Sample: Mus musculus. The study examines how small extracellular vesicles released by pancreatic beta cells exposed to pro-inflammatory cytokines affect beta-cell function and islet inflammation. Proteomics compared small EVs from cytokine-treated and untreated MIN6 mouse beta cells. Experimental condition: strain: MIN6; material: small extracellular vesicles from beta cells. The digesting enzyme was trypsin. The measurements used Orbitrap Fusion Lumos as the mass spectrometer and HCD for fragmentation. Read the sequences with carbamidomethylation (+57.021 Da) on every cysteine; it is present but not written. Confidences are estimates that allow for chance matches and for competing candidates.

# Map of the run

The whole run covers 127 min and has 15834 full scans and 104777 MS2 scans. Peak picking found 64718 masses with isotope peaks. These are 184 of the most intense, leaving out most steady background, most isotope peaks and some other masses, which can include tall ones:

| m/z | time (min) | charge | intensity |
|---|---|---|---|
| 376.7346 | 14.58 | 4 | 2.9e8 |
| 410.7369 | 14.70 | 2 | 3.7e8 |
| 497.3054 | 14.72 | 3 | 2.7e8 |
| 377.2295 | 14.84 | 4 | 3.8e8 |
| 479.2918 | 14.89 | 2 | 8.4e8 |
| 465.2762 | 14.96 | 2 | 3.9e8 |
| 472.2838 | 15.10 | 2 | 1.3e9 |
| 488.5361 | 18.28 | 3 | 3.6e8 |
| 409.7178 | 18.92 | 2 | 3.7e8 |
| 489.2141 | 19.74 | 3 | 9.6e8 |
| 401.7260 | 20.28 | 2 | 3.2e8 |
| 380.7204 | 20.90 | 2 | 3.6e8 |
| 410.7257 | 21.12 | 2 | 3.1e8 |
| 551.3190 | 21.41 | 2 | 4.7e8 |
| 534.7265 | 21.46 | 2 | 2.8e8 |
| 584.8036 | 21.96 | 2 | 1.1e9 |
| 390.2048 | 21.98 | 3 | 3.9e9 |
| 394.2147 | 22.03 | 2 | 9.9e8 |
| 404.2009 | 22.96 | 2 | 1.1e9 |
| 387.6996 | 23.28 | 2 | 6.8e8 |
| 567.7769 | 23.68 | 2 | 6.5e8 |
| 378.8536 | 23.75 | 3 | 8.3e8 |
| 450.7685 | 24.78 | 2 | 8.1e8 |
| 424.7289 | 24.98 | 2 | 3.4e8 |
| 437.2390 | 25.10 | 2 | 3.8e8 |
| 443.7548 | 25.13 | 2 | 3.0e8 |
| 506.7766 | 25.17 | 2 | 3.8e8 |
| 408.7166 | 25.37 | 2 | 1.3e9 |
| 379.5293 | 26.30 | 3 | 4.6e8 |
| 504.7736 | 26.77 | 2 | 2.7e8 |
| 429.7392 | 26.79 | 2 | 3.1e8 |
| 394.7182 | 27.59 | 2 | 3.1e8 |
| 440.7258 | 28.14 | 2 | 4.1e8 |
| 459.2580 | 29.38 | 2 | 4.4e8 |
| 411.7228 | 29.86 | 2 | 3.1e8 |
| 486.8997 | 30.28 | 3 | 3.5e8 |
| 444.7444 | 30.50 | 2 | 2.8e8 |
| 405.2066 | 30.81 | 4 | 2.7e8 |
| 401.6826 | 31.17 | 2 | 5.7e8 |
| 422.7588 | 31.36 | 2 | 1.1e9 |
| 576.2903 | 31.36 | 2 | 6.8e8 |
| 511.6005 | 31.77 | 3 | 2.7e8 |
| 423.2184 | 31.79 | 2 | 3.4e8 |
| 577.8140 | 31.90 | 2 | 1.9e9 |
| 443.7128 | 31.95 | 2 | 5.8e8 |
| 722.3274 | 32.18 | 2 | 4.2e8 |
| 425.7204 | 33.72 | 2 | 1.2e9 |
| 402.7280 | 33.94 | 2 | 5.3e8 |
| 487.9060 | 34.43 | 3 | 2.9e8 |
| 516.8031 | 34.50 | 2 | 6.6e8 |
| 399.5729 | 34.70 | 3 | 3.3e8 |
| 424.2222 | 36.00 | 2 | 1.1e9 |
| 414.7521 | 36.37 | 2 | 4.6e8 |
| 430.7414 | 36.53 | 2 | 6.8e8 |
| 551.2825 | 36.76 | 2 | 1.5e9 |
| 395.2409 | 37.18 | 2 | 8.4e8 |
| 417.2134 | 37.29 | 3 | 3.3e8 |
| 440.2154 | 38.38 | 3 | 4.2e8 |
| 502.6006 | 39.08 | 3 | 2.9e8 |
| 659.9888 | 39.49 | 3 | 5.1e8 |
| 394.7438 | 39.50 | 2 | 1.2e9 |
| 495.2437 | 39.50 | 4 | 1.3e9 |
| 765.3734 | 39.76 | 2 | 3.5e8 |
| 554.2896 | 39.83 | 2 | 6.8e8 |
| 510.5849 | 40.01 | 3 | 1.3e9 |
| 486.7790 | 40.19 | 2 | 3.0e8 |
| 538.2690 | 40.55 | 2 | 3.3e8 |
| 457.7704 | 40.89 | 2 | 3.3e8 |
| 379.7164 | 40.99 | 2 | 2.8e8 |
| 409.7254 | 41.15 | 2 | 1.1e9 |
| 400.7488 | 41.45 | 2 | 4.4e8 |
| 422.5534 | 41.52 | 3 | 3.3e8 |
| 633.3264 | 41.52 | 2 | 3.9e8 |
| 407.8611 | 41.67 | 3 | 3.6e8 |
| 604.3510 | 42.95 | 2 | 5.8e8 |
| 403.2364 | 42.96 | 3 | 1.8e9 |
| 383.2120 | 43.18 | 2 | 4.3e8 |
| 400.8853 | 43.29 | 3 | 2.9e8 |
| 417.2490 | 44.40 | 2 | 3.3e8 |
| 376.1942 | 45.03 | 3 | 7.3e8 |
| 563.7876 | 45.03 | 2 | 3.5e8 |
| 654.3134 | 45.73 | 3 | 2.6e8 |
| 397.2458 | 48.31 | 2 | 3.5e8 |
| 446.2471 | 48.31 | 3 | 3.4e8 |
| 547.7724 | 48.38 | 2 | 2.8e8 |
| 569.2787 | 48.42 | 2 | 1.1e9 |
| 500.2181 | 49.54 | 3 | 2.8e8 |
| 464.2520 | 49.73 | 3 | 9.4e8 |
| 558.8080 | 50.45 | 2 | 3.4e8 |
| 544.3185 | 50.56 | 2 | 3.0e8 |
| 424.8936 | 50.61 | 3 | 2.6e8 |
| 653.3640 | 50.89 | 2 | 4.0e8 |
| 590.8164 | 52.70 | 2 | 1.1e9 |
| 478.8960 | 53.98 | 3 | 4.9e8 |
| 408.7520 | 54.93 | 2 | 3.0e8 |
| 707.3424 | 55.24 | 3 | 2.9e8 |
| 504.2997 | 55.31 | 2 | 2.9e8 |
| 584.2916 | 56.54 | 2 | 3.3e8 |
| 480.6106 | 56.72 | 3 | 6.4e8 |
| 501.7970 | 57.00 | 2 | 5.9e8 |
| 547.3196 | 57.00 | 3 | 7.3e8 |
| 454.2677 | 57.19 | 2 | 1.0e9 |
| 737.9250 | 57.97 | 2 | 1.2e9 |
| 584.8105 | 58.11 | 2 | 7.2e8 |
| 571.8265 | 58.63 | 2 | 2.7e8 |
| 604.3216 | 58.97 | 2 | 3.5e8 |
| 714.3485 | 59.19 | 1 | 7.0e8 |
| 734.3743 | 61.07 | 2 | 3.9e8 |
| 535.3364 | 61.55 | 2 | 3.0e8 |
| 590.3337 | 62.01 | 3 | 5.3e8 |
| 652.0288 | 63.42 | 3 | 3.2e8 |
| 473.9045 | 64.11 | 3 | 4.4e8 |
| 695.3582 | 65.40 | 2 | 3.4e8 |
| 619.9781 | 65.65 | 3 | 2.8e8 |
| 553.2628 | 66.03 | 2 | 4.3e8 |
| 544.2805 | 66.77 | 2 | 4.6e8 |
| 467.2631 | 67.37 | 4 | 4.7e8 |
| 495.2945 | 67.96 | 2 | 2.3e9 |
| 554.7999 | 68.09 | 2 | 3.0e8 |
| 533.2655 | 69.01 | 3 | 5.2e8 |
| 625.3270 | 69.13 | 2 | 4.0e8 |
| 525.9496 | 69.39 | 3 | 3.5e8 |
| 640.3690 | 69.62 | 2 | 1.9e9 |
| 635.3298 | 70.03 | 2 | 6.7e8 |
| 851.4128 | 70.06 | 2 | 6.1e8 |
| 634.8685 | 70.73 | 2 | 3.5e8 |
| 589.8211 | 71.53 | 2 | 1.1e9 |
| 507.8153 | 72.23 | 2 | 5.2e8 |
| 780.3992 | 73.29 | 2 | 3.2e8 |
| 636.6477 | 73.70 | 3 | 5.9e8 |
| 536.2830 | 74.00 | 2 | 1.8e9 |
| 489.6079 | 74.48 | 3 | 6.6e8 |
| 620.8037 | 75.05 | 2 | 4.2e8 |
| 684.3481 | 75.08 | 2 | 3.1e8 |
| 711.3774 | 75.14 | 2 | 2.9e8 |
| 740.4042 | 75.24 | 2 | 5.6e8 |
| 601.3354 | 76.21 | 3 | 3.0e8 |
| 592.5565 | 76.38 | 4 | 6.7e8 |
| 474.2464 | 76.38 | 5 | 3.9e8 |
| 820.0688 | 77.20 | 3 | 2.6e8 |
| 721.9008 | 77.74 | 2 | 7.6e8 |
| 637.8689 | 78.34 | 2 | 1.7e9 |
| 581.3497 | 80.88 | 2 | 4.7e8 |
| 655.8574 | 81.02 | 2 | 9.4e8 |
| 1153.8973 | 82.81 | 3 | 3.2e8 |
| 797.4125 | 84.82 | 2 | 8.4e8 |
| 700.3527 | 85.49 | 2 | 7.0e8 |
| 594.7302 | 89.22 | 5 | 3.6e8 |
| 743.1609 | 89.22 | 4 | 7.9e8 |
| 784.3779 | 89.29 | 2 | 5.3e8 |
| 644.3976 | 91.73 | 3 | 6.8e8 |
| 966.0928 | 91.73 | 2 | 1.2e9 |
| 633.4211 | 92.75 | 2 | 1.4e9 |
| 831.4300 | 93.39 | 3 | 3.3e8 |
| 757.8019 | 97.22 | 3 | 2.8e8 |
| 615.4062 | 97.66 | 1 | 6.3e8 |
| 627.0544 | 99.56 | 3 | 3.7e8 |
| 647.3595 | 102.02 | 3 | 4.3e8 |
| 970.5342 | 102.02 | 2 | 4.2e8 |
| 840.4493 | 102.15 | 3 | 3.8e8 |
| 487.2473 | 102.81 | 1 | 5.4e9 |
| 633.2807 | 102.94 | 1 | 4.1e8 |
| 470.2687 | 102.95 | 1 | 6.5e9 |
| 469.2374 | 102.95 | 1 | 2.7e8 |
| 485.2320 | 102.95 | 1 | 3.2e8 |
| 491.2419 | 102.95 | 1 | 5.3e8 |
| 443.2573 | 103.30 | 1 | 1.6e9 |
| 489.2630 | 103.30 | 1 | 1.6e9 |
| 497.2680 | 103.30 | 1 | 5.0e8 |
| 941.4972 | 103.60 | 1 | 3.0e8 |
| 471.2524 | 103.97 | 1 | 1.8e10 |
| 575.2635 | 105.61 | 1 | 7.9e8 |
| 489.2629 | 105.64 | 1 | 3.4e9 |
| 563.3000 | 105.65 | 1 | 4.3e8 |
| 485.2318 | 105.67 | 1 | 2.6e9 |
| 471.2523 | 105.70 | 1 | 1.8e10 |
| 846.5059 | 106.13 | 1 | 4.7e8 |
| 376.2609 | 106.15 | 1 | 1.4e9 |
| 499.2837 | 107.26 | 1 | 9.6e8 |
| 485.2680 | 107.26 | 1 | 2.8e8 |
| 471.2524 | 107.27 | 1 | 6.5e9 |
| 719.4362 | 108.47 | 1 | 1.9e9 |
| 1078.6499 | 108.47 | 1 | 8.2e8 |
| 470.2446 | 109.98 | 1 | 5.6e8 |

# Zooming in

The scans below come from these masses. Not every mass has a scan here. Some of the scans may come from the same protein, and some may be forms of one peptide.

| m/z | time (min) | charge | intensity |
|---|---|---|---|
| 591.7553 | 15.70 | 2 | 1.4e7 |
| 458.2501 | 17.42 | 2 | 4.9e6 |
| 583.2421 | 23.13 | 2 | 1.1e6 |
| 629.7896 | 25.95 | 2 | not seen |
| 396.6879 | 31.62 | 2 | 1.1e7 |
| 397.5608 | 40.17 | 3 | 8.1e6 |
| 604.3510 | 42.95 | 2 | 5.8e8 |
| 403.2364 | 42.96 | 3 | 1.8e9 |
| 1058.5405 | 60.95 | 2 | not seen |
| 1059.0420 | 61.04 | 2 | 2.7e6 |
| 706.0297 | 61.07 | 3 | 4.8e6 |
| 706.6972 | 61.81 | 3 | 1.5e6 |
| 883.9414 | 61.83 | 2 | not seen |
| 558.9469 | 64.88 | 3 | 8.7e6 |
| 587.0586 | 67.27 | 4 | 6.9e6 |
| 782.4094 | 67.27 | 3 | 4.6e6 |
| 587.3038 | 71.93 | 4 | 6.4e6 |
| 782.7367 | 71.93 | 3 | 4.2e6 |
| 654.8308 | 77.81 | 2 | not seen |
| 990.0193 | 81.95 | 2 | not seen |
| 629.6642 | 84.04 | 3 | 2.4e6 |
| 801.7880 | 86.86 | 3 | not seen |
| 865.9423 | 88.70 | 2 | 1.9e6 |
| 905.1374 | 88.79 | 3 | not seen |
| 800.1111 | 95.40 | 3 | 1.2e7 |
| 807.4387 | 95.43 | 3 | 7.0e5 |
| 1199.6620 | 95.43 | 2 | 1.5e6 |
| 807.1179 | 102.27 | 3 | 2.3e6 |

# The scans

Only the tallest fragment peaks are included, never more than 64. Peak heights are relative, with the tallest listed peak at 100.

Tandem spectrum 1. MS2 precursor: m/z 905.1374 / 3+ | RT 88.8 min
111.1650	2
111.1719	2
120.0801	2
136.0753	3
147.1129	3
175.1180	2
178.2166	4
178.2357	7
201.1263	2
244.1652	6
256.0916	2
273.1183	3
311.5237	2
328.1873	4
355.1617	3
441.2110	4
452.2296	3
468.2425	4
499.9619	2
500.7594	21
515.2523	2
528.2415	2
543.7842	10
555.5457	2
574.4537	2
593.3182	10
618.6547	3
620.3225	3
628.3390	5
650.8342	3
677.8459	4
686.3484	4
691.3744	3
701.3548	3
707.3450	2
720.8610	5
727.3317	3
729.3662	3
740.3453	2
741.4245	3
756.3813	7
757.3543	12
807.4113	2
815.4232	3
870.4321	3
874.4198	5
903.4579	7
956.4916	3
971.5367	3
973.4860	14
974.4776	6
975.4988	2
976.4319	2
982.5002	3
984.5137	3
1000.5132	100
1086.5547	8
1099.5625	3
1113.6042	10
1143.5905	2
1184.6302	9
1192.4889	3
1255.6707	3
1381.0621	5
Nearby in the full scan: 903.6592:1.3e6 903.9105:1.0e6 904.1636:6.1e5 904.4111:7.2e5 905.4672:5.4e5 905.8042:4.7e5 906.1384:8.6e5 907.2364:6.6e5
Labelled peaks: 147.1129 y1 +K, 244.1652 y2 +P, 691.3744 y6, 903.4579 y8 +PD, 452.2296 y8^2, 1000.5132 y9 +P, 500.7594 y9^2, 1113.6042 y10 +L, 1184.6302 y11 +A, 1255.6707 y12 +A, 628.3390 y12^2, 273.1183 b3 +SAN, 441.2110 b5 +PA, 528.2415 b6 +S, 727.3317 b8 +QA, 874.4198 b9 +F, 973.4860 b10 +V, 1086.5547 b11 +L, 982.5002 y9-H2O, 756.3813 y15-NH3^2, 256.0916 b3-NH3, 328.1873 int(LVD), 120.0801 imm F, 136.0753 imm Y
Peptide call: SANPASQAFVLVDASAALPPDGNLYPK (almost certain, 99%)
Source protein: Syntenin-1 (Sdcbp, O08992)

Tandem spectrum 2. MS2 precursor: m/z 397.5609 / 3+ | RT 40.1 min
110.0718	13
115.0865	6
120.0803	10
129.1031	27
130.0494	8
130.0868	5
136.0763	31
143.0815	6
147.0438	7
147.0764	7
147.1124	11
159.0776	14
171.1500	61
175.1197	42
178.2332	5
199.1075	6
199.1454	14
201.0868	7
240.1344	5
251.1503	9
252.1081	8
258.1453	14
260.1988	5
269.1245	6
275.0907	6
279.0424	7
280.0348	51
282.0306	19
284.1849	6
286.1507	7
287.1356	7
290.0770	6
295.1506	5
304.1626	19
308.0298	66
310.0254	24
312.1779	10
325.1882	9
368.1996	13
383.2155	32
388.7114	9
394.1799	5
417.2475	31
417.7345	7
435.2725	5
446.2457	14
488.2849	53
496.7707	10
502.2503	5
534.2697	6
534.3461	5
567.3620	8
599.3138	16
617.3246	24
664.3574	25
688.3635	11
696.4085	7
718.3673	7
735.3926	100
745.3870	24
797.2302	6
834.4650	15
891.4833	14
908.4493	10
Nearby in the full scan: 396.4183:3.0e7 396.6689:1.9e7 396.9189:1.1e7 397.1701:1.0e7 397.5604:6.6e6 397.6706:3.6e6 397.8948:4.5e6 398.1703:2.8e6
Labelled peaks: 175.1197 y1 +R, 312.1779 y2 +H, 383.2155 y3 +A, 664.3574 y6 +N(-17.03)AL, 735.3926 y7 +A, 368.1996 y7^2, 834.4650 y8 +V, 417.7345 y8^2, 891.4833 y9 +G, 446.2457 y9^2, 496.7707 y10^2 +T, 199.1454 b2 +VV, 295.1506 y2-NH3, 718.3673 y7-NH3, 171.1500 a2, 240.1344 int(VTG-H2O), 258.1453 int(VTG), 110.0718 imm H
Peptide call: VVTGVAN(-17.03)ALAHR (more likely than not, 70%)

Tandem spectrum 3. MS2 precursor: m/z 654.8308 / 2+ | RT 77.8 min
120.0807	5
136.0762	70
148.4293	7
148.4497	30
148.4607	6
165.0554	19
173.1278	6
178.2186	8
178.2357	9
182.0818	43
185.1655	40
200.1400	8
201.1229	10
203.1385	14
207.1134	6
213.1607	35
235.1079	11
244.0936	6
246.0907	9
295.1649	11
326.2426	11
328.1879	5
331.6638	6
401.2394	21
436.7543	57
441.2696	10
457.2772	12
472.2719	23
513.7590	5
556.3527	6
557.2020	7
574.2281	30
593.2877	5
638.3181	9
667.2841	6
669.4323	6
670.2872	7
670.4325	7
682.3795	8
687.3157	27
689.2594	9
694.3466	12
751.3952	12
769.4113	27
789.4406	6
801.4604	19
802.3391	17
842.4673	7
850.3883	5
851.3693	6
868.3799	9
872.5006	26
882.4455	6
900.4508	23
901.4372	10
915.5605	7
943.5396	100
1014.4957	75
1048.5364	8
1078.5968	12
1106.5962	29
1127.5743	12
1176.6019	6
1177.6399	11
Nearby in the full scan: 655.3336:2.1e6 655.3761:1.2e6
Labelled peaks: 182.0818 y1 +Y, 295.1649 y2 +I, 868.3799 y8, 213.1607 b2 +IV, 326.2426 b3 +L, 441.2696 b4 +D, 682.3795 b7 +PSG, 769.4113 b8 +S, 900.4508 b9 +M, 1014.4957 b10 +N, 1127.5743 b11 +I, 667.2841 y6-NH3, 850.3883 y8-H2O, 851.3693 y8-NH3, 751.3952 b8-H2O, 882.4455 b9-H2O, 185.1655 a2, 328.1879 int(VLD), 574.2281 int(PSGSMN), 136.0762 imm Y
Peptide call: IVLDPSGSMNIY (almost certain, 99%)

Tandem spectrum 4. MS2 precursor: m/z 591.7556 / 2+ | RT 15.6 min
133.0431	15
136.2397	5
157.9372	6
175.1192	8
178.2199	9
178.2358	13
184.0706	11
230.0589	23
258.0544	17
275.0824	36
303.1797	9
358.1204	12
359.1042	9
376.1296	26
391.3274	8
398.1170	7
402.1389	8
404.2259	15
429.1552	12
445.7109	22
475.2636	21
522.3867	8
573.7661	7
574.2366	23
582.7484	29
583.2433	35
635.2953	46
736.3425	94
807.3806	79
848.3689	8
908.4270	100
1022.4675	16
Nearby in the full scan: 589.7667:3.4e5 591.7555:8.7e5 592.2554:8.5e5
Labelled peaks: 175.1192 y1 +R, 303.1797 y2 +Q, 404.2259 y3 +T, 475.2636 y4 +A, 635.2953 y5 +C, 736.3425 y6 +T, 807.3806 y7 +A, 908.4270 y8 +T, 1022.4675 y9 +N, 275.0824 b2 +CN, 376.1296 b3 +T, 445.7109 y8-H2O^2, 258.0544 b2-NH3, 358.1204 b3-H2O, 359.1042 b3-NH3, 429.1552 b4-H2O, 133.0431 a1, 582.7484 p-H2O^2, 583.2433 p-NH3^2
Peptide call: CNTATCATQR (almost certain, 99%)
Source protein: Islet amyloid polypeptide (Iapp, P12968)

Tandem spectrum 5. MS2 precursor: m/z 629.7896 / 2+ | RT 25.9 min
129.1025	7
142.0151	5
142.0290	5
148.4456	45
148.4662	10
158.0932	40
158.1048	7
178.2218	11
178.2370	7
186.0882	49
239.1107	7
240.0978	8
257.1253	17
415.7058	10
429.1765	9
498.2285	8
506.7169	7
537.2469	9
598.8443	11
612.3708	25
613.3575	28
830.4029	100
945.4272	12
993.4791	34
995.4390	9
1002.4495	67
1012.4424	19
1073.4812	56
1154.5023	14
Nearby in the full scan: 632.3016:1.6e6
Labelled peaks: 830.4029 y7, 415.7058 y7^2, 945.4272 y8 +D, 1002.4495 y9 +G, 1073.4812 y10 +A, 537.2469 y10^2, 186.0882 b2 +NA, 257.1253 b3 +A, 429.1765 b5 +GD, 1012.4424 b10, 506.7169 b10^2, 239.1107 b3-H2O, 240.0978 b3-NH3, 158.0932 a2
Peptide call: NAAGDPNRESLD (highly likely, 90%)
Source protein: Islet amyloid polypeptide (Iapp, P12968)

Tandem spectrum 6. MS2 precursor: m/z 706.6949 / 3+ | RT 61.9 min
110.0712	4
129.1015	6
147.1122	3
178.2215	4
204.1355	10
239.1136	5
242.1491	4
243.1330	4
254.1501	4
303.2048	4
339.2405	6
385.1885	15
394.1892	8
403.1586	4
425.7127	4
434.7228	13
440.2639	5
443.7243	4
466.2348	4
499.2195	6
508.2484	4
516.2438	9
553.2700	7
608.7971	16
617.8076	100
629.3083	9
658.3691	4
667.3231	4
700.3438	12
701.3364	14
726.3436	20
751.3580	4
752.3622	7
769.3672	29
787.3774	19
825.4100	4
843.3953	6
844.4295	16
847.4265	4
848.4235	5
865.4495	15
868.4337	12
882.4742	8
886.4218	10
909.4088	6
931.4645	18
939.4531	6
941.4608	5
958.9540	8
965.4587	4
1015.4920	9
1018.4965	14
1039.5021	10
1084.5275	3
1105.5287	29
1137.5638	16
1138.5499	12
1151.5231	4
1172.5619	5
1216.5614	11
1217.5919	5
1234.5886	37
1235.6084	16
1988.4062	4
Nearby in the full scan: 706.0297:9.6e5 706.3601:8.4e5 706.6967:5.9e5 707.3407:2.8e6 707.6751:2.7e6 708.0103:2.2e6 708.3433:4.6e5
Labelled peaks: 147.1122 y1 +K, 204.1355 y2 +G, 726.3436 y7, 825.4100 y8 +V, 939.4531 y9 +N, 1137.5638 y11 +PT, 1234.5886 y12 +P, 617.8076 y12^2, 403.1586 b4, 516.2438 b5 +L, 882.4742 b9, 129.1015 y1-H2O, 1217.5919 y12-NH3, 608.7971 y12-H2O^2, 499.2195 b5-NH3, 752.3622 b8-NH3, 865.4495 b9-NH3, 700.3438 p-NH3^3, 254.1501 int(GPV)
Peptide call: SSNNLGPVLPPTNVGSNTYGK selected as M+2 (highly likely, 90%)
Source protein: Islet amyloid polypeptide (Iapp, P12968)

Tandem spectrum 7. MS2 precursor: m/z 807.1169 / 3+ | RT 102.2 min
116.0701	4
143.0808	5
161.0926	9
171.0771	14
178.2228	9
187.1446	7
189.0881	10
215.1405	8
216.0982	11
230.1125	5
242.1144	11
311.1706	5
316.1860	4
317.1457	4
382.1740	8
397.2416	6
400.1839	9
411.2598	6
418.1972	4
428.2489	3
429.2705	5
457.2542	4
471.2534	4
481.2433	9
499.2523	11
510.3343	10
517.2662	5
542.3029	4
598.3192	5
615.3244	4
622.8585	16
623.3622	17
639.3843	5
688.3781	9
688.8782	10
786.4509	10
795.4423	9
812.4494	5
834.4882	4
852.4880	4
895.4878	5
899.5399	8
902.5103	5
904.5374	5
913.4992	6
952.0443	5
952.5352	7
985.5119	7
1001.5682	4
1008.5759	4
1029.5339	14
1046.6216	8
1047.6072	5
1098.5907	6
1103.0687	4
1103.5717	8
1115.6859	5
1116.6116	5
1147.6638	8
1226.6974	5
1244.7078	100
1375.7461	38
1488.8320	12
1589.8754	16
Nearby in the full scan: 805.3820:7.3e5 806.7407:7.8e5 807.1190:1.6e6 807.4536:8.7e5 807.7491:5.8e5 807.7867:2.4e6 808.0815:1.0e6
Labelled peaks: 187.1446 y3^2 +IIK, 510.3343 y4 +H, 639.3843 y5 +E, 786.4509 y6 +F, 899.5399 y7 +I, 1046.6216 y8 +F, 1147.6638 y9 +T, 1244.7078 y10 +P, 622.8585 y10^2, 1375.7461 y11 +M, 688.3781 y11^2, 1488.8320 y12 +I, 1589.8754 y13 +T, 795.4423 y13^2, 902.5103 y15^2 +TI, 952.0443 y16^2 +V, 1001.5682 y17^2 +V, 189.0881 b2 +ST, 317.1457 b4 +AG, 418.1972 b5 +T, 517.2662 b6 +V, 1226.6974 y10-H2O, 171.0771 b2-H2O, 242.1144 b3-H2O, 400.1839 b5-H2O, 499.2523 b6-H2O, 598.3192 b7-H2O, 812.4494 b9-H2O, 913.4992 b10-H2O, 161.0926 a2, 215.1405 int(TI), 230.1125 int(TAG), 316.1860 int(TIT), 429.2705 int(TITI), 623.3622 y10^2 13C, 688.8782 y11^2 13C
Peptide call: STAGTVVTITIMPTFIFEHIIK (almost certain, 99%)
Source protein: Syntenin-1 (Sdcbp, O08992)

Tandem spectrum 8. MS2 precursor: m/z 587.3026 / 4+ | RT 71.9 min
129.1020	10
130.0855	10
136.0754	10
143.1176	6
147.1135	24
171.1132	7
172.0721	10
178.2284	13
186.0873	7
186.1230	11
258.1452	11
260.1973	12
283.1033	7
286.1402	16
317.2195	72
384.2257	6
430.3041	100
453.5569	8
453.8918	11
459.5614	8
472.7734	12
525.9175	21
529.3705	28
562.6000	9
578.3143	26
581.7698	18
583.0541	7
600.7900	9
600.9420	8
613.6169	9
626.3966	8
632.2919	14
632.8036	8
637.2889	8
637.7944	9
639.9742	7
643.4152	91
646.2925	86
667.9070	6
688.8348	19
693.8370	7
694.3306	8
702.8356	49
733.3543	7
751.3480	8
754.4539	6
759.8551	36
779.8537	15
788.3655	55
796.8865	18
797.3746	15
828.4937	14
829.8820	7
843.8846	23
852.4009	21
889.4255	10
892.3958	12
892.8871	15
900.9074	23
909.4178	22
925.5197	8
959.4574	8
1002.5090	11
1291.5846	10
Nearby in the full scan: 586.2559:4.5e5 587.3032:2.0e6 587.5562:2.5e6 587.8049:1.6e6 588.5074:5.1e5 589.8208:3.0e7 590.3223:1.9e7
Labelled peaks: 147.1135 y1 +K, 260.1973 y2 +L, 317.2195 y3 +G, 430.3041 y4 +I, 529.3705 y5 +V, 643.4152 y6 +N, 828.4937 y8 +GQ, 286.1402 b3 +N(+0.98)GL, 889.4255 b8, 1002.5090 b9 +I, 581.7698 b10^2 +C, 1291.5846 b11 +E, 646.2925 b11^2, 702.8356 b12^2 +I, 759.8551 b13^2 +N, 788.3655 b14^2 +G, 525.9175 b14^3, 852.4009 b15^2 +Q, 909.4178 b16^2 +N, 129.1020 y1-H2O, 130.0855 y1-NH3, 626.3966 y6-NH3, 754.4539 y7-NH3, 925.5197 y9-NH3, 637.2889 b11-H2O^2, 693.8370 b12-H2O^2, 751.3480 b13-NH3^2, 779.8537 b14-NH3^2, 843.8846 b15-NH3^2, 900.9074 b16-NH3^2, 258.1452 a3, 583.0541 p-NH3^4, 143.1176 int(GL-CO), 171.1132 int(GL), 172.0721 int(NG), 186.0873 int(GQ), 384.2257 int(NVIG), 637.7944 b11-H2O^2 13C
Peptide call: N(+0.98)GLLTDHHICEINGQNVIGLK (highly likely, 85%)
Source protein: Syntenin-1 (Sdcbp, O08992)

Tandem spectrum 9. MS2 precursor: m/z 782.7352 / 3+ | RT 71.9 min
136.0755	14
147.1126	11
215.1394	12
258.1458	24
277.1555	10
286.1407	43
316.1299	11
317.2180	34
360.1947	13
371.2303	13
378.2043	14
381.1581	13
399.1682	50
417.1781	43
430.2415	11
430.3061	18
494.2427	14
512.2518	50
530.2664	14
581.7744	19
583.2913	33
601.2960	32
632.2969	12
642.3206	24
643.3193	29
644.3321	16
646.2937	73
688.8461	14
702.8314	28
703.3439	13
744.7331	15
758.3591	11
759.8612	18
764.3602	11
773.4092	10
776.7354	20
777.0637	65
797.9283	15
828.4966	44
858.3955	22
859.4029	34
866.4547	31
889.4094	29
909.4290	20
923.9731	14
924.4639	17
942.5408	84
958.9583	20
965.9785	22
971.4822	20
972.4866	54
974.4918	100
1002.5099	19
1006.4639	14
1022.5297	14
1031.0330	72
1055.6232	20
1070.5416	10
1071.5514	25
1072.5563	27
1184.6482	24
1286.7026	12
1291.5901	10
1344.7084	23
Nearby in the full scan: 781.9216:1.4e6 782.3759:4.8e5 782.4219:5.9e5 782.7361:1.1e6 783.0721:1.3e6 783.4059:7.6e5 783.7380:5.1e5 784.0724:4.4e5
Same neutral mass as scan 8, at another charge and at about the same time. Recurring here: scan 8's b11^2, b12^2, b13^2, b16^2, y1, y3, y4 and y8.
Labelled peaks: 147.1126 y1 +K, 317.2180 y3 +GL, 430.3061 y4 +I, 828.4966 y8, 942.5408 y9 +N, 1055.6232 y10 +I, 1184.6482 y11 +E, 1344.7084 y12 +C, 797.9283 y14^2 +HI, 866.4547 y15^2 +H, 923.9731 y16^2 +D, 974.4918 y17^2 +T, 1031.0330 y18^2 +L, 286.1407 b3 +N(+0.98)GL, 889.4094 b8, 1002.5099 b9 +I, 581.7744 b10^2 +C, 1291.5901 b11 +E, 646.2937 b11^2, 702.8314 b12^2 +I, 759.8612 b13^2 +N, 909.4290 b16^2 +GQN, 958.9583 b17^2 +V, 965.9785 y17-NH3^2, 1022.5297 y18-NH3^2, 258.1458 a3, 776.7354 p-H2O^3, 777.0637 p-NH3^3, 215.1394 int(LT)
Peptide call: N(+0.98)GLLTDHHICEINGQNVIGLK (highly likely, 95%)
Source protein: Syntenin-1 (Sdcbp, O08992)

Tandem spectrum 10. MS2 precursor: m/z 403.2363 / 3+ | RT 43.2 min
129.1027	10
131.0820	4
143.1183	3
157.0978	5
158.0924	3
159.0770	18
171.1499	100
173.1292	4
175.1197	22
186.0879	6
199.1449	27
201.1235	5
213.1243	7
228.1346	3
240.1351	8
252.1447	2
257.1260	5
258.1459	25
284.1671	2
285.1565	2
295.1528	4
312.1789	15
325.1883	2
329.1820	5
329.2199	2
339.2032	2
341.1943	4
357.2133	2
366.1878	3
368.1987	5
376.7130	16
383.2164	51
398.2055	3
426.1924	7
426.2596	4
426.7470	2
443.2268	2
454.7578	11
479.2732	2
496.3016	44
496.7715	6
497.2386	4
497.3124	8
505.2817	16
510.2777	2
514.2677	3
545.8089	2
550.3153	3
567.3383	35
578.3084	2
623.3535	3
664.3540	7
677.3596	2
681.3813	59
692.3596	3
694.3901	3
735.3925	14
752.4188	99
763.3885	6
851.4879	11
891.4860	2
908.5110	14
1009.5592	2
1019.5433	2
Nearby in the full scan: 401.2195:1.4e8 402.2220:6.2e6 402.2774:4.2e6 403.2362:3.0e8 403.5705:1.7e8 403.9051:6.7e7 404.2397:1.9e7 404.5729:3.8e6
Labelled peaks: 175.1197 y1 +R, 312.1789 y2 +H, 383.2164 y3 +A, 496.3016 y4 +L, 567.3383 y5 +A, 681.3813 y6 +N, 341.1943 y6^2, 752.4188 y7 +A, 376.7130 y7^2, 851.4879 y8 +V, 908.5110 y9 +G, 454.7578 y9^2, 1009.5592 y10 +T, 505.2817 y10^2, 199.1449 b2 +VV, 357.2133 b4 +TG, 158.0924 y1-NH3, 295.1528 y2-NH3, 366.1878 y3-NH3, 479.2732 y4-NH3, 550.3153 y5-NH3, 664.3540 y6-NH3, 735.3925 y7-NH3, 368.1987 y7-NH3^2, 891.4860 y9-NH3, 496.7715 y10-NH3^2, 545.8089 y11-H2O^2, 339.2032 b4-H2O, 623.3535 b7-H2O, 694.3901 b8-H2O, 171.1499 a2, 329.2199 a4, 129.1027 int(GV-CO), 131.0820 int(TG-CO), 157.0978 int(GV), 159.0770 int(TG), 173.1292 int(VT-CO), 186.0879 int(AN), 201.1235 int(VT), 228.1346 int(GVA), 240.1351 int(VTG-H2O), 257.1260 int(ANA), 258.1459 int(VTG), 285.1565 int(VAN), 329.1820 int(TGVA)
Peptide call: VVTGVANALAHR (almost certain, 99%)

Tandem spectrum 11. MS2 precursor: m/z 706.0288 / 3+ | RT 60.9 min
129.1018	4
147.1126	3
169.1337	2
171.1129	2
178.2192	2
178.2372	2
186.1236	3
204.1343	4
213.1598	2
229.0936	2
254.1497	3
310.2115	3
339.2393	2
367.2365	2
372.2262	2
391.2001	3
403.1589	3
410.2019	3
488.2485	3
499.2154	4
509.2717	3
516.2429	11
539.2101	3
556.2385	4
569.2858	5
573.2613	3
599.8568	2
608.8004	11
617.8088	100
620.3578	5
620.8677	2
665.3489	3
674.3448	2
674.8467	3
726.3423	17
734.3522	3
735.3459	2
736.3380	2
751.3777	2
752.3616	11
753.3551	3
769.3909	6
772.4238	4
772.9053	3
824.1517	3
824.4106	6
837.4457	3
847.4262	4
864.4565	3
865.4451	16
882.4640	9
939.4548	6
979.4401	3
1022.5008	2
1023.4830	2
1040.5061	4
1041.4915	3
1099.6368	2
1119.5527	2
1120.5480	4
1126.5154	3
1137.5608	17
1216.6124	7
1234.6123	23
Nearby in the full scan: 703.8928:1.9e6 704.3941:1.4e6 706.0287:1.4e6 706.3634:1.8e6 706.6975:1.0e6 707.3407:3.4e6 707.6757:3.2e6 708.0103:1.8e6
Labelled peaks: 147.1126 y1 +K, 204.1343 y2 +G, 726.3423 y7, 939.4548 y9 +NV, 1040.5061 y10 +T, 1137.5608 y11 +P, 569.2858 y11^2, 1234.6123 y12 +P, 617.8088 y12^2, 674.3448 y13^2 +L, 772.4238 y15^2 +PV, 403.1589 b4, 516.2429 b5 +L, 573.2613 b6 +G, 769.3909 b8 +PV, 882.4640 b9 +L, 129.1018 y1-H2O, 186.1236 y2-H2O, 1022.5008 y10-H2O, 1023.4830 y10-NH3, 1119.5527 y11-H2O, 1120.5480 y11-NH3, 1216.6124 y12-H2O, 608.8004 y12-H2O^2, 665.3489 y13-H2O^2, 499.2154 b5-NH3, 556.2385 b6-NH3, 751.3777 b8-H2O, 752.3616 b8-NH3, 864.4565 b9-H2O, 865.4451 b9-NH3, 488.2485 a5, 171.1129 int(LG), 213.1598 int(VL), 229.0936 int(NN), 254.1497 int(GPV), 310.2115 int(PVL), 367.2365 int(LGPV), 410.2019 int(PPTN), 509.2717 int(PPTNV), 674.8467 y13^2 13C
Peptide call: SSNNLGPVLPPTNVGSNTYGK (almost certain, 99%)
Source protein: Islet amyloid polypeptide (Iapp, P12968)

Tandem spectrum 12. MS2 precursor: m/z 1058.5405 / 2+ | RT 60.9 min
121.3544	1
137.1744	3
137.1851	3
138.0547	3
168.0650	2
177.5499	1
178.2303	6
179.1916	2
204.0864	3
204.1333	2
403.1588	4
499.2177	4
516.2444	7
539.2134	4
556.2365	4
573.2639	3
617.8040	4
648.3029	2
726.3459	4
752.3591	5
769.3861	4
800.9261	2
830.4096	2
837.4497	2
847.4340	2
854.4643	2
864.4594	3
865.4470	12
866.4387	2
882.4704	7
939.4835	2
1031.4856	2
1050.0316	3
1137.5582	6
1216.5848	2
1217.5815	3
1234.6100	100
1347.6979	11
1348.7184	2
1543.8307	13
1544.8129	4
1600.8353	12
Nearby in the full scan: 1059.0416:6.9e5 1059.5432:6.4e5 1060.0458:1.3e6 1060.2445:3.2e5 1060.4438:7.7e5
The same neutral mass as scan 11, in a different charge state and at about the same time. The peaks in common include that scan's b6, b8, b9, y2, y7, y11, y12 and y12^2.
Labelled peaks: 204.1333 y2 +GK, 726.3459 y7, 1137.5582 y11, 1234.6100 y12 +P, 617.8040 y12^2, 1347.6979 y13 +L, 1543.8307 y15 +PV, 1600.8353 y16 +G, 800.9261 y16^2, 403.1588 b4, 516.2444 b5 +L, 573.2639 b6 +G, 769.3861 b8 +PV, 882.4704 b9 +L, 1216.5848 y12-H2O, 1217.5815 y12-NH3, 499.2177 b5-NH3, 556.2365 b6-NH3, 752.3591 b8-NH3, 864.4594 b9-H2O, 865.4470 b9-NH3, 1050.0316 p-NH3^2
Peptide call: SSNNLGPVLPPTNVGSNTYGK (highly likely, 90%)
Source protein: Islet amyloid polypeptide (Iapp, P12968)

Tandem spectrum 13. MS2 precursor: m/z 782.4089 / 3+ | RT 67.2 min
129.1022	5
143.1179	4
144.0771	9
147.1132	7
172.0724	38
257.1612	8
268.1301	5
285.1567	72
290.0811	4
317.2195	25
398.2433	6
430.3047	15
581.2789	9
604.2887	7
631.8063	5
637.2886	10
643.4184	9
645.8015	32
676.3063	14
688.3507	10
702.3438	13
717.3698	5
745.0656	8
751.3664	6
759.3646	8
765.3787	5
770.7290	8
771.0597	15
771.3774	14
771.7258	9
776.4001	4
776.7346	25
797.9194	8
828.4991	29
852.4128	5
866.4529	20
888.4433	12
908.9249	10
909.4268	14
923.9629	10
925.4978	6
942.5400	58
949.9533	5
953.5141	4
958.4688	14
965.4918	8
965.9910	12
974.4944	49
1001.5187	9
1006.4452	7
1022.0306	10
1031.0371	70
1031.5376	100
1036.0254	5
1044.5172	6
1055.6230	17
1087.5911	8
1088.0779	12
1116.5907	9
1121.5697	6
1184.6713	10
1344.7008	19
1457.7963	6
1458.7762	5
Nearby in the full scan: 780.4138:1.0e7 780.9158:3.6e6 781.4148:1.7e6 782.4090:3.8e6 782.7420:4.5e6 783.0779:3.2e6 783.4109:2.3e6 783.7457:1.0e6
Against scan 8, this peptide measures about 0.98 Da lighter. Shared peaks include that scan's y1, y3, y4, y6 and y8. Moved by the same mass, divided by the ion's charge: that scan's b3 to 285.1567, b8 to 888.4433, b9 to 1001.5187, b10^2 to 581.2789, b11^2 to 645.8015.
Labelled peaks: 147.1132 y1 +K, 317.2195 y3 +GL, 430.3047 y4 +I, 643.4184 y6 +NV, 828.4991 y8 +GQ, 942.5400 y9 +N, 1055.6230 y10 +I, 1184.6713 y11 +E, 1344.7008 y12 +C, 1457.7963 y13 +I, 797.9194 y14^2 +H, 866.4529 y15^2 +H, 923.9629 y16^2 +D, 974.4944 y17^2 +T, 1031.0371 y18^2 +L, 1087.5911 y19^2 +L, 172.0724 b2 +NG, 285.1567 b3 +L, 398.2433 b4 +L, 751.3664 b7 +TDH, 888.4433 b8 +H, 1001.5187 b9 +I, 581.2789 b10^2 +C, 645.8015 b11^2 +E, 702.3438 b12^2 +I, 759.3646 b13^2 +N, 908.9249 b16^2 +GQN, 958.4688 b17^2 +V, 129.1022 y1-H2O, 965.4918 y17-H2O^2, 965.9910 y17-NH3^2, 1022.0306 y18-H2O^2, 268.1301 b3-NH3, 637.2886 b11-NH3^2, 949.9533 b17-NH3^2, 144.0771 a2, 257.1612 a3, 776.4001 p-H2O^3, 776.7346 p-NH3^3, 290.0811 int(CE), 909.4268 b16^2 13C, 1031.5376 y18^2 13C
Peptide call: NGLLTDHHICEINGQNVIGLK (almost certain, 99%)
Source protein: Syntenin-1 (Sdcbp, O08992)

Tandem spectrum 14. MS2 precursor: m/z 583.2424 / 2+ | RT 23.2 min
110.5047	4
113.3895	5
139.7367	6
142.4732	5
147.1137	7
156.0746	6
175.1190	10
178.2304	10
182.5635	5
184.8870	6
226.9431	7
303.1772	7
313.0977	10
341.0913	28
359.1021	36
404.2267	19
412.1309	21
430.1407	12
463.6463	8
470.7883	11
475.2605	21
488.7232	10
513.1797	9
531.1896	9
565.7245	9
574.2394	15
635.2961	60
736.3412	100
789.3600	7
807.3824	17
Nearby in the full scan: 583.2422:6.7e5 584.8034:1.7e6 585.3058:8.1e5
Against scan 4, this peptide measures about 17.03 Da lighter. The peaks in common include scan 4's y1, y2, y3, y4, y5, y6 and y7. Shifted by that mass: that scan's b3 to 359.1021.
Labelled peaks: 175.1190 y1 +R, 303.1772 y2 +Q, 404.2267 y3 +T, 475.2605 y4 +A, 635.2961 y5 +C, 736.3412 y6 +T, 807.3824 y7 +A, 359.1021 b3 +CN(-17.03)T, 430.1407 b4 +A, 531.1896 b5 +T, 789.3600 y7-H2O, 341.0913 b3-H2O, 412.1309 b4-H2O, 513.1797 b5-H2O, 574.2394 p-H2O^2
Peptide call: CN(-17.03)TATCATQR (more likely than not, 75%)
Source protein: Islet amyloid polypeptide (Iapp, P12968), if the peptide is right

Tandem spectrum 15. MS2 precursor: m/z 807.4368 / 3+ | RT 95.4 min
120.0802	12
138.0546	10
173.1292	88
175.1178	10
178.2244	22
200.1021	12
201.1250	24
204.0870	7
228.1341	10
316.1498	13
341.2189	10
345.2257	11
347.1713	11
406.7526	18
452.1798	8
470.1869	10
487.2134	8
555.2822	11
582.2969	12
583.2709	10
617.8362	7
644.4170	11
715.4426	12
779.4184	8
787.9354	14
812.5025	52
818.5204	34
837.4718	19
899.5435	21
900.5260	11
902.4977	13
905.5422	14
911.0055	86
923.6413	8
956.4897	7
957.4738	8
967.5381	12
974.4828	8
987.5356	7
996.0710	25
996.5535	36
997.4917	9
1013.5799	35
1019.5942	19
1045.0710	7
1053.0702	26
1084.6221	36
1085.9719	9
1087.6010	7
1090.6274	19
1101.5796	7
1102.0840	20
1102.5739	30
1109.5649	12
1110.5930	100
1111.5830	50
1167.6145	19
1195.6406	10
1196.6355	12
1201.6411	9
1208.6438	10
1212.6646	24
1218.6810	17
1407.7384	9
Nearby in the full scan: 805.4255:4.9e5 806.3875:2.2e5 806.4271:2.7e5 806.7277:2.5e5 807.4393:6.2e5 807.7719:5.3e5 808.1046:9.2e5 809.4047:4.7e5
Labelled peaks: no ion series assigned
Peptide call: unknown

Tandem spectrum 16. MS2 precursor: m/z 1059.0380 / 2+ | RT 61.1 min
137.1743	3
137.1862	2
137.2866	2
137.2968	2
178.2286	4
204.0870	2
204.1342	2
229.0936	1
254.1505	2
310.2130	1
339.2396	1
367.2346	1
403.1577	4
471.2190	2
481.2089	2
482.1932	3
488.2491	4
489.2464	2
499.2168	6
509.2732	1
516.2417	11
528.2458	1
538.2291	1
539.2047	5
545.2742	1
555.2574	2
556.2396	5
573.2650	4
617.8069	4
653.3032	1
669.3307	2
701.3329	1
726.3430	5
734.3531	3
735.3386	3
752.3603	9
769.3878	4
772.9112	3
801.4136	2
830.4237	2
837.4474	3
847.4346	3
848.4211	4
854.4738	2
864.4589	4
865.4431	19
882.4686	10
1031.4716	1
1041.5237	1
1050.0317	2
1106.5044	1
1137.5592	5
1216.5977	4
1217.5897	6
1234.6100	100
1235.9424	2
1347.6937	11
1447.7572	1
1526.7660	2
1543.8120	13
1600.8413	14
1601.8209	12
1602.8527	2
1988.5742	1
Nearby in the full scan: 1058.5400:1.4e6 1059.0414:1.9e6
Labelled peaks: 204.1342 y2 +GK, 726.3430 y7, 1137.5592 y11, 1234.6100 y12 +P, 617.8069 y12^2, 1347.6937 y13 +L, 1543.8120 y15 +PV, 1600.8413 y16 +G, 403.1577 b4, 516.2417 b5 +L, 573.2650 b6 +G, 769.3878 b8 +PV, 882.4686 b9 +L, 1447.7572 b15, 1216.5977 y12-H2O, 1217.5897 y12-NH3, 499.2168 b5-NH3, 555.2574 b6-H2O, 556.2396 b6-NH3, 752.3603 b8-NH3, 864.4589 b9-H2O, 865.4431 b9-NH3, 488.2491 a5, 854.4738 a9, 1050.0317 p-NH3^2, 229.0936 int(NN), 254.1505 int(GPV), 310.2130 int(PVL), 367.2346 int(LGPV), 509.2732 int(PPTNV)
Peptide call: SSNNLGPVLPPTNVGSNTYGK selected as M+1 (highly likely, 90%)
Source protein: Islet amyloid polypeptide (Iapp, P12968)

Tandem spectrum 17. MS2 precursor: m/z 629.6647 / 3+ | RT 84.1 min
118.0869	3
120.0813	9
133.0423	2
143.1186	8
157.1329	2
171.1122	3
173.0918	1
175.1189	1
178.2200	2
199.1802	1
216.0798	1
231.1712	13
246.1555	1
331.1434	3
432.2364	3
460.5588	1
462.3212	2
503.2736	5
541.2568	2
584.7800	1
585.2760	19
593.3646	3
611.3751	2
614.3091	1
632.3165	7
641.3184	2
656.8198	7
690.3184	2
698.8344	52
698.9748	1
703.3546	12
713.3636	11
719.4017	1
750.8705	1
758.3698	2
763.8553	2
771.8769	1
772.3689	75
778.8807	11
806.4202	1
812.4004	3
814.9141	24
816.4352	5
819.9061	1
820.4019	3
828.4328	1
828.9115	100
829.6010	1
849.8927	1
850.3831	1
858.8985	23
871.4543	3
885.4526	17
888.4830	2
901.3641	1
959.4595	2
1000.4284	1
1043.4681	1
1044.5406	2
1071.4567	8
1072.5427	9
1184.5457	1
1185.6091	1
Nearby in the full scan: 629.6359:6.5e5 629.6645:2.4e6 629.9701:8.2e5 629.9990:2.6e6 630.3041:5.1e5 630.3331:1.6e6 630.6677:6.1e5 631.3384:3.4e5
Labelled peaks: 118.0869 y1 +V, 231.1712 y2 +L, 585.2760 b6, 541.2568 b10^2, 584.7800 b11^2 +S, 641.3184 b12^2 +L, 698.8344 b13^2 +D, 772.3689 b14^2 +F, 828.9115 b15^2 +L, 885.4526 b16^2 +L, 632.3165 b12-H2O^2, 690.3184 b13-NH3^2, 763.8553 b14-NH3^2, 819.9061 b15-H2O^2, 820.4019 b15-NH3^2, 120.0813 imm F
Peptide call: RNAAGDPNRESLDFLLV (almost certain, 99%)
Source protein: Islet amyloid polypeptide (Iapp, P12968)

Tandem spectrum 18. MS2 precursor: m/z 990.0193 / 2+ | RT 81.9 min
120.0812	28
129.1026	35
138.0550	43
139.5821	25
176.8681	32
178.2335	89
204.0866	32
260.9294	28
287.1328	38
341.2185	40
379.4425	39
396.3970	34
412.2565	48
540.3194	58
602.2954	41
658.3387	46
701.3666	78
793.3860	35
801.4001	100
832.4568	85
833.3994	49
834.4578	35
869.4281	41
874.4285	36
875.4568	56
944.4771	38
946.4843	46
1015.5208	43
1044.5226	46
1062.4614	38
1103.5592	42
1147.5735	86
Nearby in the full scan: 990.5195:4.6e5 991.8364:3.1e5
Labelled peaks: 832.4568 y8, 341.2185 b3 +VIQ, 412.2565 b4 +A, 540.3194 b5 +Q, 875.4568 b8 +TAY, 1147.5735 b11 +SAN, 944.4771 b9-H2O, 1015.5208 b10-H2O, 287.1328 int(ASQ), 602.2954 int(PASQAF), 120.0812 imm F
Peptide call: VIQAQTAYSANPASQAFVL (highly likely, 90%)
Source protein: Syntenin-1 (Sdcbp, O08992)

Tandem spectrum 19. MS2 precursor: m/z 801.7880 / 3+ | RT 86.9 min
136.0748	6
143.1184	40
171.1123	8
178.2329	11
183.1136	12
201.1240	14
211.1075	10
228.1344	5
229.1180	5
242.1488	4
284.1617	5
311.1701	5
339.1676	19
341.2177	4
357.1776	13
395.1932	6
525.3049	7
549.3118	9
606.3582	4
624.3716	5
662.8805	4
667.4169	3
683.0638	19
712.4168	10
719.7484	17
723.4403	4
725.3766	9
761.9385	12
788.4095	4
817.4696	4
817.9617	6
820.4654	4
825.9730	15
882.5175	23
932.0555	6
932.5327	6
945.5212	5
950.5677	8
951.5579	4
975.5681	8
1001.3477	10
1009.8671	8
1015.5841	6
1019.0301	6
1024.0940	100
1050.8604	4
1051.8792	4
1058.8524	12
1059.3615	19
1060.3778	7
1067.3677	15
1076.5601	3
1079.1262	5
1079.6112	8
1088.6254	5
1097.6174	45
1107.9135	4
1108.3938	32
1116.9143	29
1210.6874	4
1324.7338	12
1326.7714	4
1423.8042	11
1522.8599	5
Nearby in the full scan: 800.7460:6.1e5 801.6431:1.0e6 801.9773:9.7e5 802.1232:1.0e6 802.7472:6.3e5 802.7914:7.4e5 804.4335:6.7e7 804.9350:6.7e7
Labelled peaks: 788.4095 y6, 1097.6174 y9 +PLV, 549.3118 y9^2, 1210.6874 y10 +L, 1324.7338 y11 +N, 662.8805 y11^2, 1423.8042 y12 +V, 712.4168 y12^2, 1522.8599 y13 +V, 761.9385 y13^2, 825.9730 y14^2 +Q, 882.5175 y15^2 +L, 932.0555 y16^2 +V, 975.5681 y17^2 +S, 1024.0940 y18^2 +P, 683.0638 y18^3, 229.1180 b2 +EV, 357.1776 b3 +Q, 1079.6112 b10, 817.4696 y14-NH3^2, 1015.5841 y18-NH3^2, 1079.1262 y19-H2O^2, 211.1075 b2-H2O, 339.1676 b3-H2O, 201.1240 a2, 228.1344 int(VQ), 242.1488 int(LQ), 284.1617 int(PSV), 341.2177 int(VLQ), 525.3049 int(PSVLQ), 624.3716 int(PSVLQV)
Peptide call: EVQPSVLQVVNLPLVERPVCK (almost certain, 99%)

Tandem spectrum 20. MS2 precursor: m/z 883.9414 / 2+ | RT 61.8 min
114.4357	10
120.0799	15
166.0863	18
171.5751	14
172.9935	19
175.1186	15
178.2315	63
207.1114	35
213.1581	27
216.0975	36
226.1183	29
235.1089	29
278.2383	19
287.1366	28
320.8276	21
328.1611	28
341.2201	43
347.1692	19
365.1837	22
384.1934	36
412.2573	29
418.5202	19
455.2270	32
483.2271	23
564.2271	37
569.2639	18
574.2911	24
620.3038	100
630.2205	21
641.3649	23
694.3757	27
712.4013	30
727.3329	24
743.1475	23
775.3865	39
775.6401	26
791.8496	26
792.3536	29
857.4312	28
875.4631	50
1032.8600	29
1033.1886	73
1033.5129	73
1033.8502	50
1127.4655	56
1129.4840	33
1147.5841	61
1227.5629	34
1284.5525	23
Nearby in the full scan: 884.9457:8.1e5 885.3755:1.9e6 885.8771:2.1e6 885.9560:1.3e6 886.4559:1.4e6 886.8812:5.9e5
Relative to scan 18, this peptide measures about 212.16 Da lighter. Shared peaks include that scan's b3, b4, b8 and b11. Shifted by that mass: scan 18's y8 to 620.3038 (y6 here).
Labelled peaks: 166.0863 y1 +F, 365.1837 y3 +QA, 620.3038 y6 +PAS, 1227.5629 y12, 213.1581 b2 +VI, 341.2201 b3 +Q, 412.2573 b4 +A, 641.3649 b6 +QT, 712.4013 b7 +A, 875.4631 b8 +Y, 1147.5841 b11 +SAN, 347.1692 y3-H2O, 287.1366 int(ASQ), 328.1611 int(QAQ), 455.2270 int(PASQA), 120.0799 imm F
Peptide call: VIQAQTAYSANPASQAF (almost certain, 99%)
Source protein: Syntenin-1 (Sdcbp, O08992)

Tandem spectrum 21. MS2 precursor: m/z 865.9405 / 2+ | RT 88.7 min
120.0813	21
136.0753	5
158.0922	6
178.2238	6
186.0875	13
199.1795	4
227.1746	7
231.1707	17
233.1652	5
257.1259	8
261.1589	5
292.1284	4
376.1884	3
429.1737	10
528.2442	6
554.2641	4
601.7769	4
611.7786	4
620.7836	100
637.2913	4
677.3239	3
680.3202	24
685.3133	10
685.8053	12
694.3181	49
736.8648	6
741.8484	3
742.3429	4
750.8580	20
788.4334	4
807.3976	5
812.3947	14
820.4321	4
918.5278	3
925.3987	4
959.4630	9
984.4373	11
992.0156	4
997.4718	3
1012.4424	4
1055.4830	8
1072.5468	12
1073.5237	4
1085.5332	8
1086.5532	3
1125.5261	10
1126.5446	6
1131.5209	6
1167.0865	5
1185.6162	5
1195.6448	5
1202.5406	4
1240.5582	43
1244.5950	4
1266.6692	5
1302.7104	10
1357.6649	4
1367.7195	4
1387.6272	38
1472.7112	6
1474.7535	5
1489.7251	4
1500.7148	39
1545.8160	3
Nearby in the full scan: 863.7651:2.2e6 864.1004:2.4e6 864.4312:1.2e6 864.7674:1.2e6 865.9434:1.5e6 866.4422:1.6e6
Relative to scan 17, this peptide measures about 156.11 Da lighter. Recurring here: scan 17's y2. Shifted by that mass, divided by the ion's charge: scan 17's b6 to 429.1737 (b5 here), b13^2 to 620.7836 (b12^2 here), b14^2 to 694.3181 (b13^2 here), b15^2 to 750.8580 (b14^2 here), b16^2 to 807.3976 (b15^2 here).
Labelled peaks: 231.1707 y2 +LV, 1302.7104 y11, 1474.7535 y13 +GD, 186.0875 b2 +NA, 257.1259 b3 +A, 429.1737 b5 +GD, 1012.4424 b10, 1125.5261 b11 +L, 1240.5582 b12 +D, 620.7836 b12^2, 1387.6272 b13 +F, 694.3181 b13^2, 1500.7148 b14 +L, 750.8580 b14^2, 807.3976 b15^2 +L, 554.2641 b11-H2O^2, 611.7786 b12-H2O^2, 685.3133 b13-H2O^2, 685.8053 b13-NH3^2, 741.8484 b14-H2O^2, 742.3429 b14-NH3^2, 158.0922 a2, 1472.7112 a14, 199.1795 int(LL-CO), 227.1746 int(LL), 233.1652 int(FL-CO), 261.1589 int(FL), 376.1884 int(LDF), 120.0813 imm F
Peptide call: NAAGDPNRESLDFLLV (almost certain, 99%)
Source protein: Islet amyloid polypeptide (Iapp, P12968)

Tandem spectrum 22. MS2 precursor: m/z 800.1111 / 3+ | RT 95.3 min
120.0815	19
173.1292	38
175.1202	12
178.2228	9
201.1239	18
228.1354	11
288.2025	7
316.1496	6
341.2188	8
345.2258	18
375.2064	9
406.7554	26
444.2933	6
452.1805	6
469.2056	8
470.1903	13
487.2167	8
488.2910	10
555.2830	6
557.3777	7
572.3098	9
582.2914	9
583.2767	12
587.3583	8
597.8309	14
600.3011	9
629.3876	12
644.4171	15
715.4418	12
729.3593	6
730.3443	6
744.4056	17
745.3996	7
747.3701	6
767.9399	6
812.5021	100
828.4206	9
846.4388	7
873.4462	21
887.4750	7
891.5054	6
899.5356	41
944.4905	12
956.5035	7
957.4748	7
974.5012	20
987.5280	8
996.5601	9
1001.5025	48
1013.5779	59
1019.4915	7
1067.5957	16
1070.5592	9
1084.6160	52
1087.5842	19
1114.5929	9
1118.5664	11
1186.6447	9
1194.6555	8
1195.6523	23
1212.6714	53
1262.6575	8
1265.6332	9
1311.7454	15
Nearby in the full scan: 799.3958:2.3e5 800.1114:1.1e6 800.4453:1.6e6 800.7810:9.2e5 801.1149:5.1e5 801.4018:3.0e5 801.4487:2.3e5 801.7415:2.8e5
Labelled peaks: 175.1202 y1 +R, 288.2025 y2 +L, 345.2258 y3 +G, 444.2933 y4 +V, 557.3777 y5 +L, 644.4171 y6 +S, 715.4418 y7 +A, 812.5021 y8 +P, 406.7554 y8^2, 899.5356 y9 +S, 1013.5779 y10 +N, 1084.6160 y11 +A, 1212.6714 y12 +Q, 1311.7454 y13 +V, 201.1239 b2 +SI, 316.1496 b3 +D, 487.2167 b5 +NG, 600.3011 b6 +I, 747.3701 b7 +F, 846.4388 b8 +V, 974.5012 b9 +Q, 1087.5842 b10 +L, 1186.6447 b11 +V, 996.5601 y10-NH3, 1067.5957 y11-NH3, 1194.6555 y12-H2O, 1195.6523 y12-NH3, 597.8309 y12-H2O^2, 767.9399 y15-H2O^2, 891.5054 y17-NH3^2, 469.2056 b5-H2O, 470.1903 b5-NH3, 582.2914 b6-H2O, 583.2767 b6-NH3, 729.3593 b7-H2O, 730.3443 b7-NH3, 828.4206 b8-H2O, 957.4748 b9-NH3, 1070.5592 b10-NH3, 173.1292 a2, 572.3098 a6, 228.1354 int(VQ), 341.2188 int(VQL), 375.2064 int(FVQ), 488.2910 int(IFVQ), 120.0815 imm F
Peptide call: SIDNGIFVQLVQANSPASLVGLR (almost certain, 99%)
Source protein: Syntenin-1 (Sdcbp, O08992)

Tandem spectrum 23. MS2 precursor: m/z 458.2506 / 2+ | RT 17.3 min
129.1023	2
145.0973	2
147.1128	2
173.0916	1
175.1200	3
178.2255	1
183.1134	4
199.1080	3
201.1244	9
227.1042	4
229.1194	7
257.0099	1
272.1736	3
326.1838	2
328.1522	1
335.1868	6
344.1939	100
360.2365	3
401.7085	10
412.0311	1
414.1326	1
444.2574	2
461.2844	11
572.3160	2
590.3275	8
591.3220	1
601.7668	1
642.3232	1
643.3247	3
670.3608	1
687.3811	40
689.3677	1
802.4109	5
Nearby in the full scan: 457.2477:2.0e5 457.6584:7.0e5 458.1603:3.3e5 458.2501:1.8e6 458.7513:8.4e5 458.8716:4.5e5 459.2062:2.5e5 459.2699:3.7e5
Labelled peaks: 175.1200 y1 +R, 360.2365 y3 +GK, 461.2844 y4 +T, 590.3275 y5 +E, 687.3811 y6 +P, 344.1939 y6^2, 802.4109 y7 +D, 401.7085 y7^2, 229.1194 b2 +LD, 444.2574 y4-NH3, 572.3160 y5-H2O, 670.3608 y6-NH3, 335.1868 y6-H2O^2, 201.1244 a2, 199.1080 int(PE-CO), 227.1042 int(PE), 328.1522 int(PET)
Peptide call: LDPETGKR (almost certain, 99%)

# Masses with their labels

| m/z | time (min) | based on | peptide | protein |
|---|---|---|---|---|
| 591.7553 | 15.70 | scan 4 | CNTATCATQR | Iapp |
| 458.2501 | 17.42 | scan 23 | LDPETGKR | - |
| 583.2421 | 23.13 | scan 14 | CN(-17.03)TATCATQR (uncertain) | Iapp, if the peptide is right |
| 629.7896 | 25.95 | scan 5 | NAAGDPNRESLD | Iapp |
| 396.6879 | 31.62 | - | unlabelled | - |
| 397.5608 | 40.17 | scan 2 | VVTGVAN(-17.03)ALAHR (uncertain) | - |
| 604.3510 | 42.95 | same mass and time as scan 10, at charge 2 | VVTGVANALAHR | - |
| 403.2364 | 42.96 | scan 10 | VVTGVANALAHR | - |
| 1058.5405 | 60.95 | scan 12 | SSNNLGPVLPPTNVGSNTYGK | Iapp |
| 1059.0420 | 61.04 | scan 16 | SSNNLGPVLPPTNVGSNTYGK selected as M+1 | Iapp |
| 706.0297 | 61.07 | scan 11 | SSNNLGPVLPPTNVGSNTYGK | Iapp |
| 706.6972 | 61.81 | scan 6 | SSNNLGPVLPPTNVGSNTYGK selected as M+2 | Iapp |
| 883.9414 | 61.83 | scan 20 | VIQAQTAYSANPASQAF | Sdcbp |
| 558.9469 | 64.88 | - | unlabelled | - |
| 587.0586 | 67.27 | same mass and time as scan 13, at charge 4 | NGLLTDHHICEINGQNVIGLK | Sdcbp |
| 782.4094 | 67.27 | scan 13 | NGLLTDHHICEINGQNVIGLK | Sdcbp |
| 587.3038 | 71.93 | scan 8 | N(+0.98)GLLTDHHICEINGQNVIGLK | Sdcbp |
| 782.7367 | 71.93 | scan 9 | N(+0.98)GLLTDHHICEINGQNVIGLK | Sdcbp |
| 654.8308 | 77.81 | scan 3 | IVLDPSGSMNIY | - |
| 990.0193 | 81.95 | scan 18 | VIQAQTAYSANPASQAFVL | Sdcbp |
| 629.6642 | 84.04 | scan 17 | RNAAGDPNRESLDFLLV | Iapp |
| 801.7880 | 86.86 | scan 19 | EVQPSVLQVVNLPLVERPVCK | - |
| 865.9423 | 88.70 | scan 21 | NAAGDPNRESLDFLLV | Iapp |
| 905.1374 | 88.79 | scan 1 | SANPASQAFVLVDASAALPPDGNLYPK | Sdcbp |
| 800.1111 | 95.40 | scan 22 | SIDNGIFVQLVQANSPASLVGLR | Sdcbp |
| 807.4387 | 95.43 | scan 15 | unlabelled | - |
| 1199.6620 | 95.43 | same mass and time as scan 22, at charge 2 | SIDNGIFVQLVQANSPASLVGLR | Sdcbp |
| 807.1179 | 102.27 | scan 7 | STAGTVVTITIMPTFIFEHIIK | Sdcbp |

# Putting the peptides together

- Scans 1, 7, 8, 9, 13, 18, 20 and 22: 6 peptides of Syntenin-1 (Sdcbp, O08992). These scans cover residues 15-49, 132-154, 231-251 and 260-281 of its 299 residues.
- Scans 4, 5, 6, 11, 12, 16, 17 and 21: 5 peptides of Islet amyloid polypeptide (Iapp, P12968). These scans cover residues 39-48 and 56-93 of its 93 residues. Scan 14 may belong here too.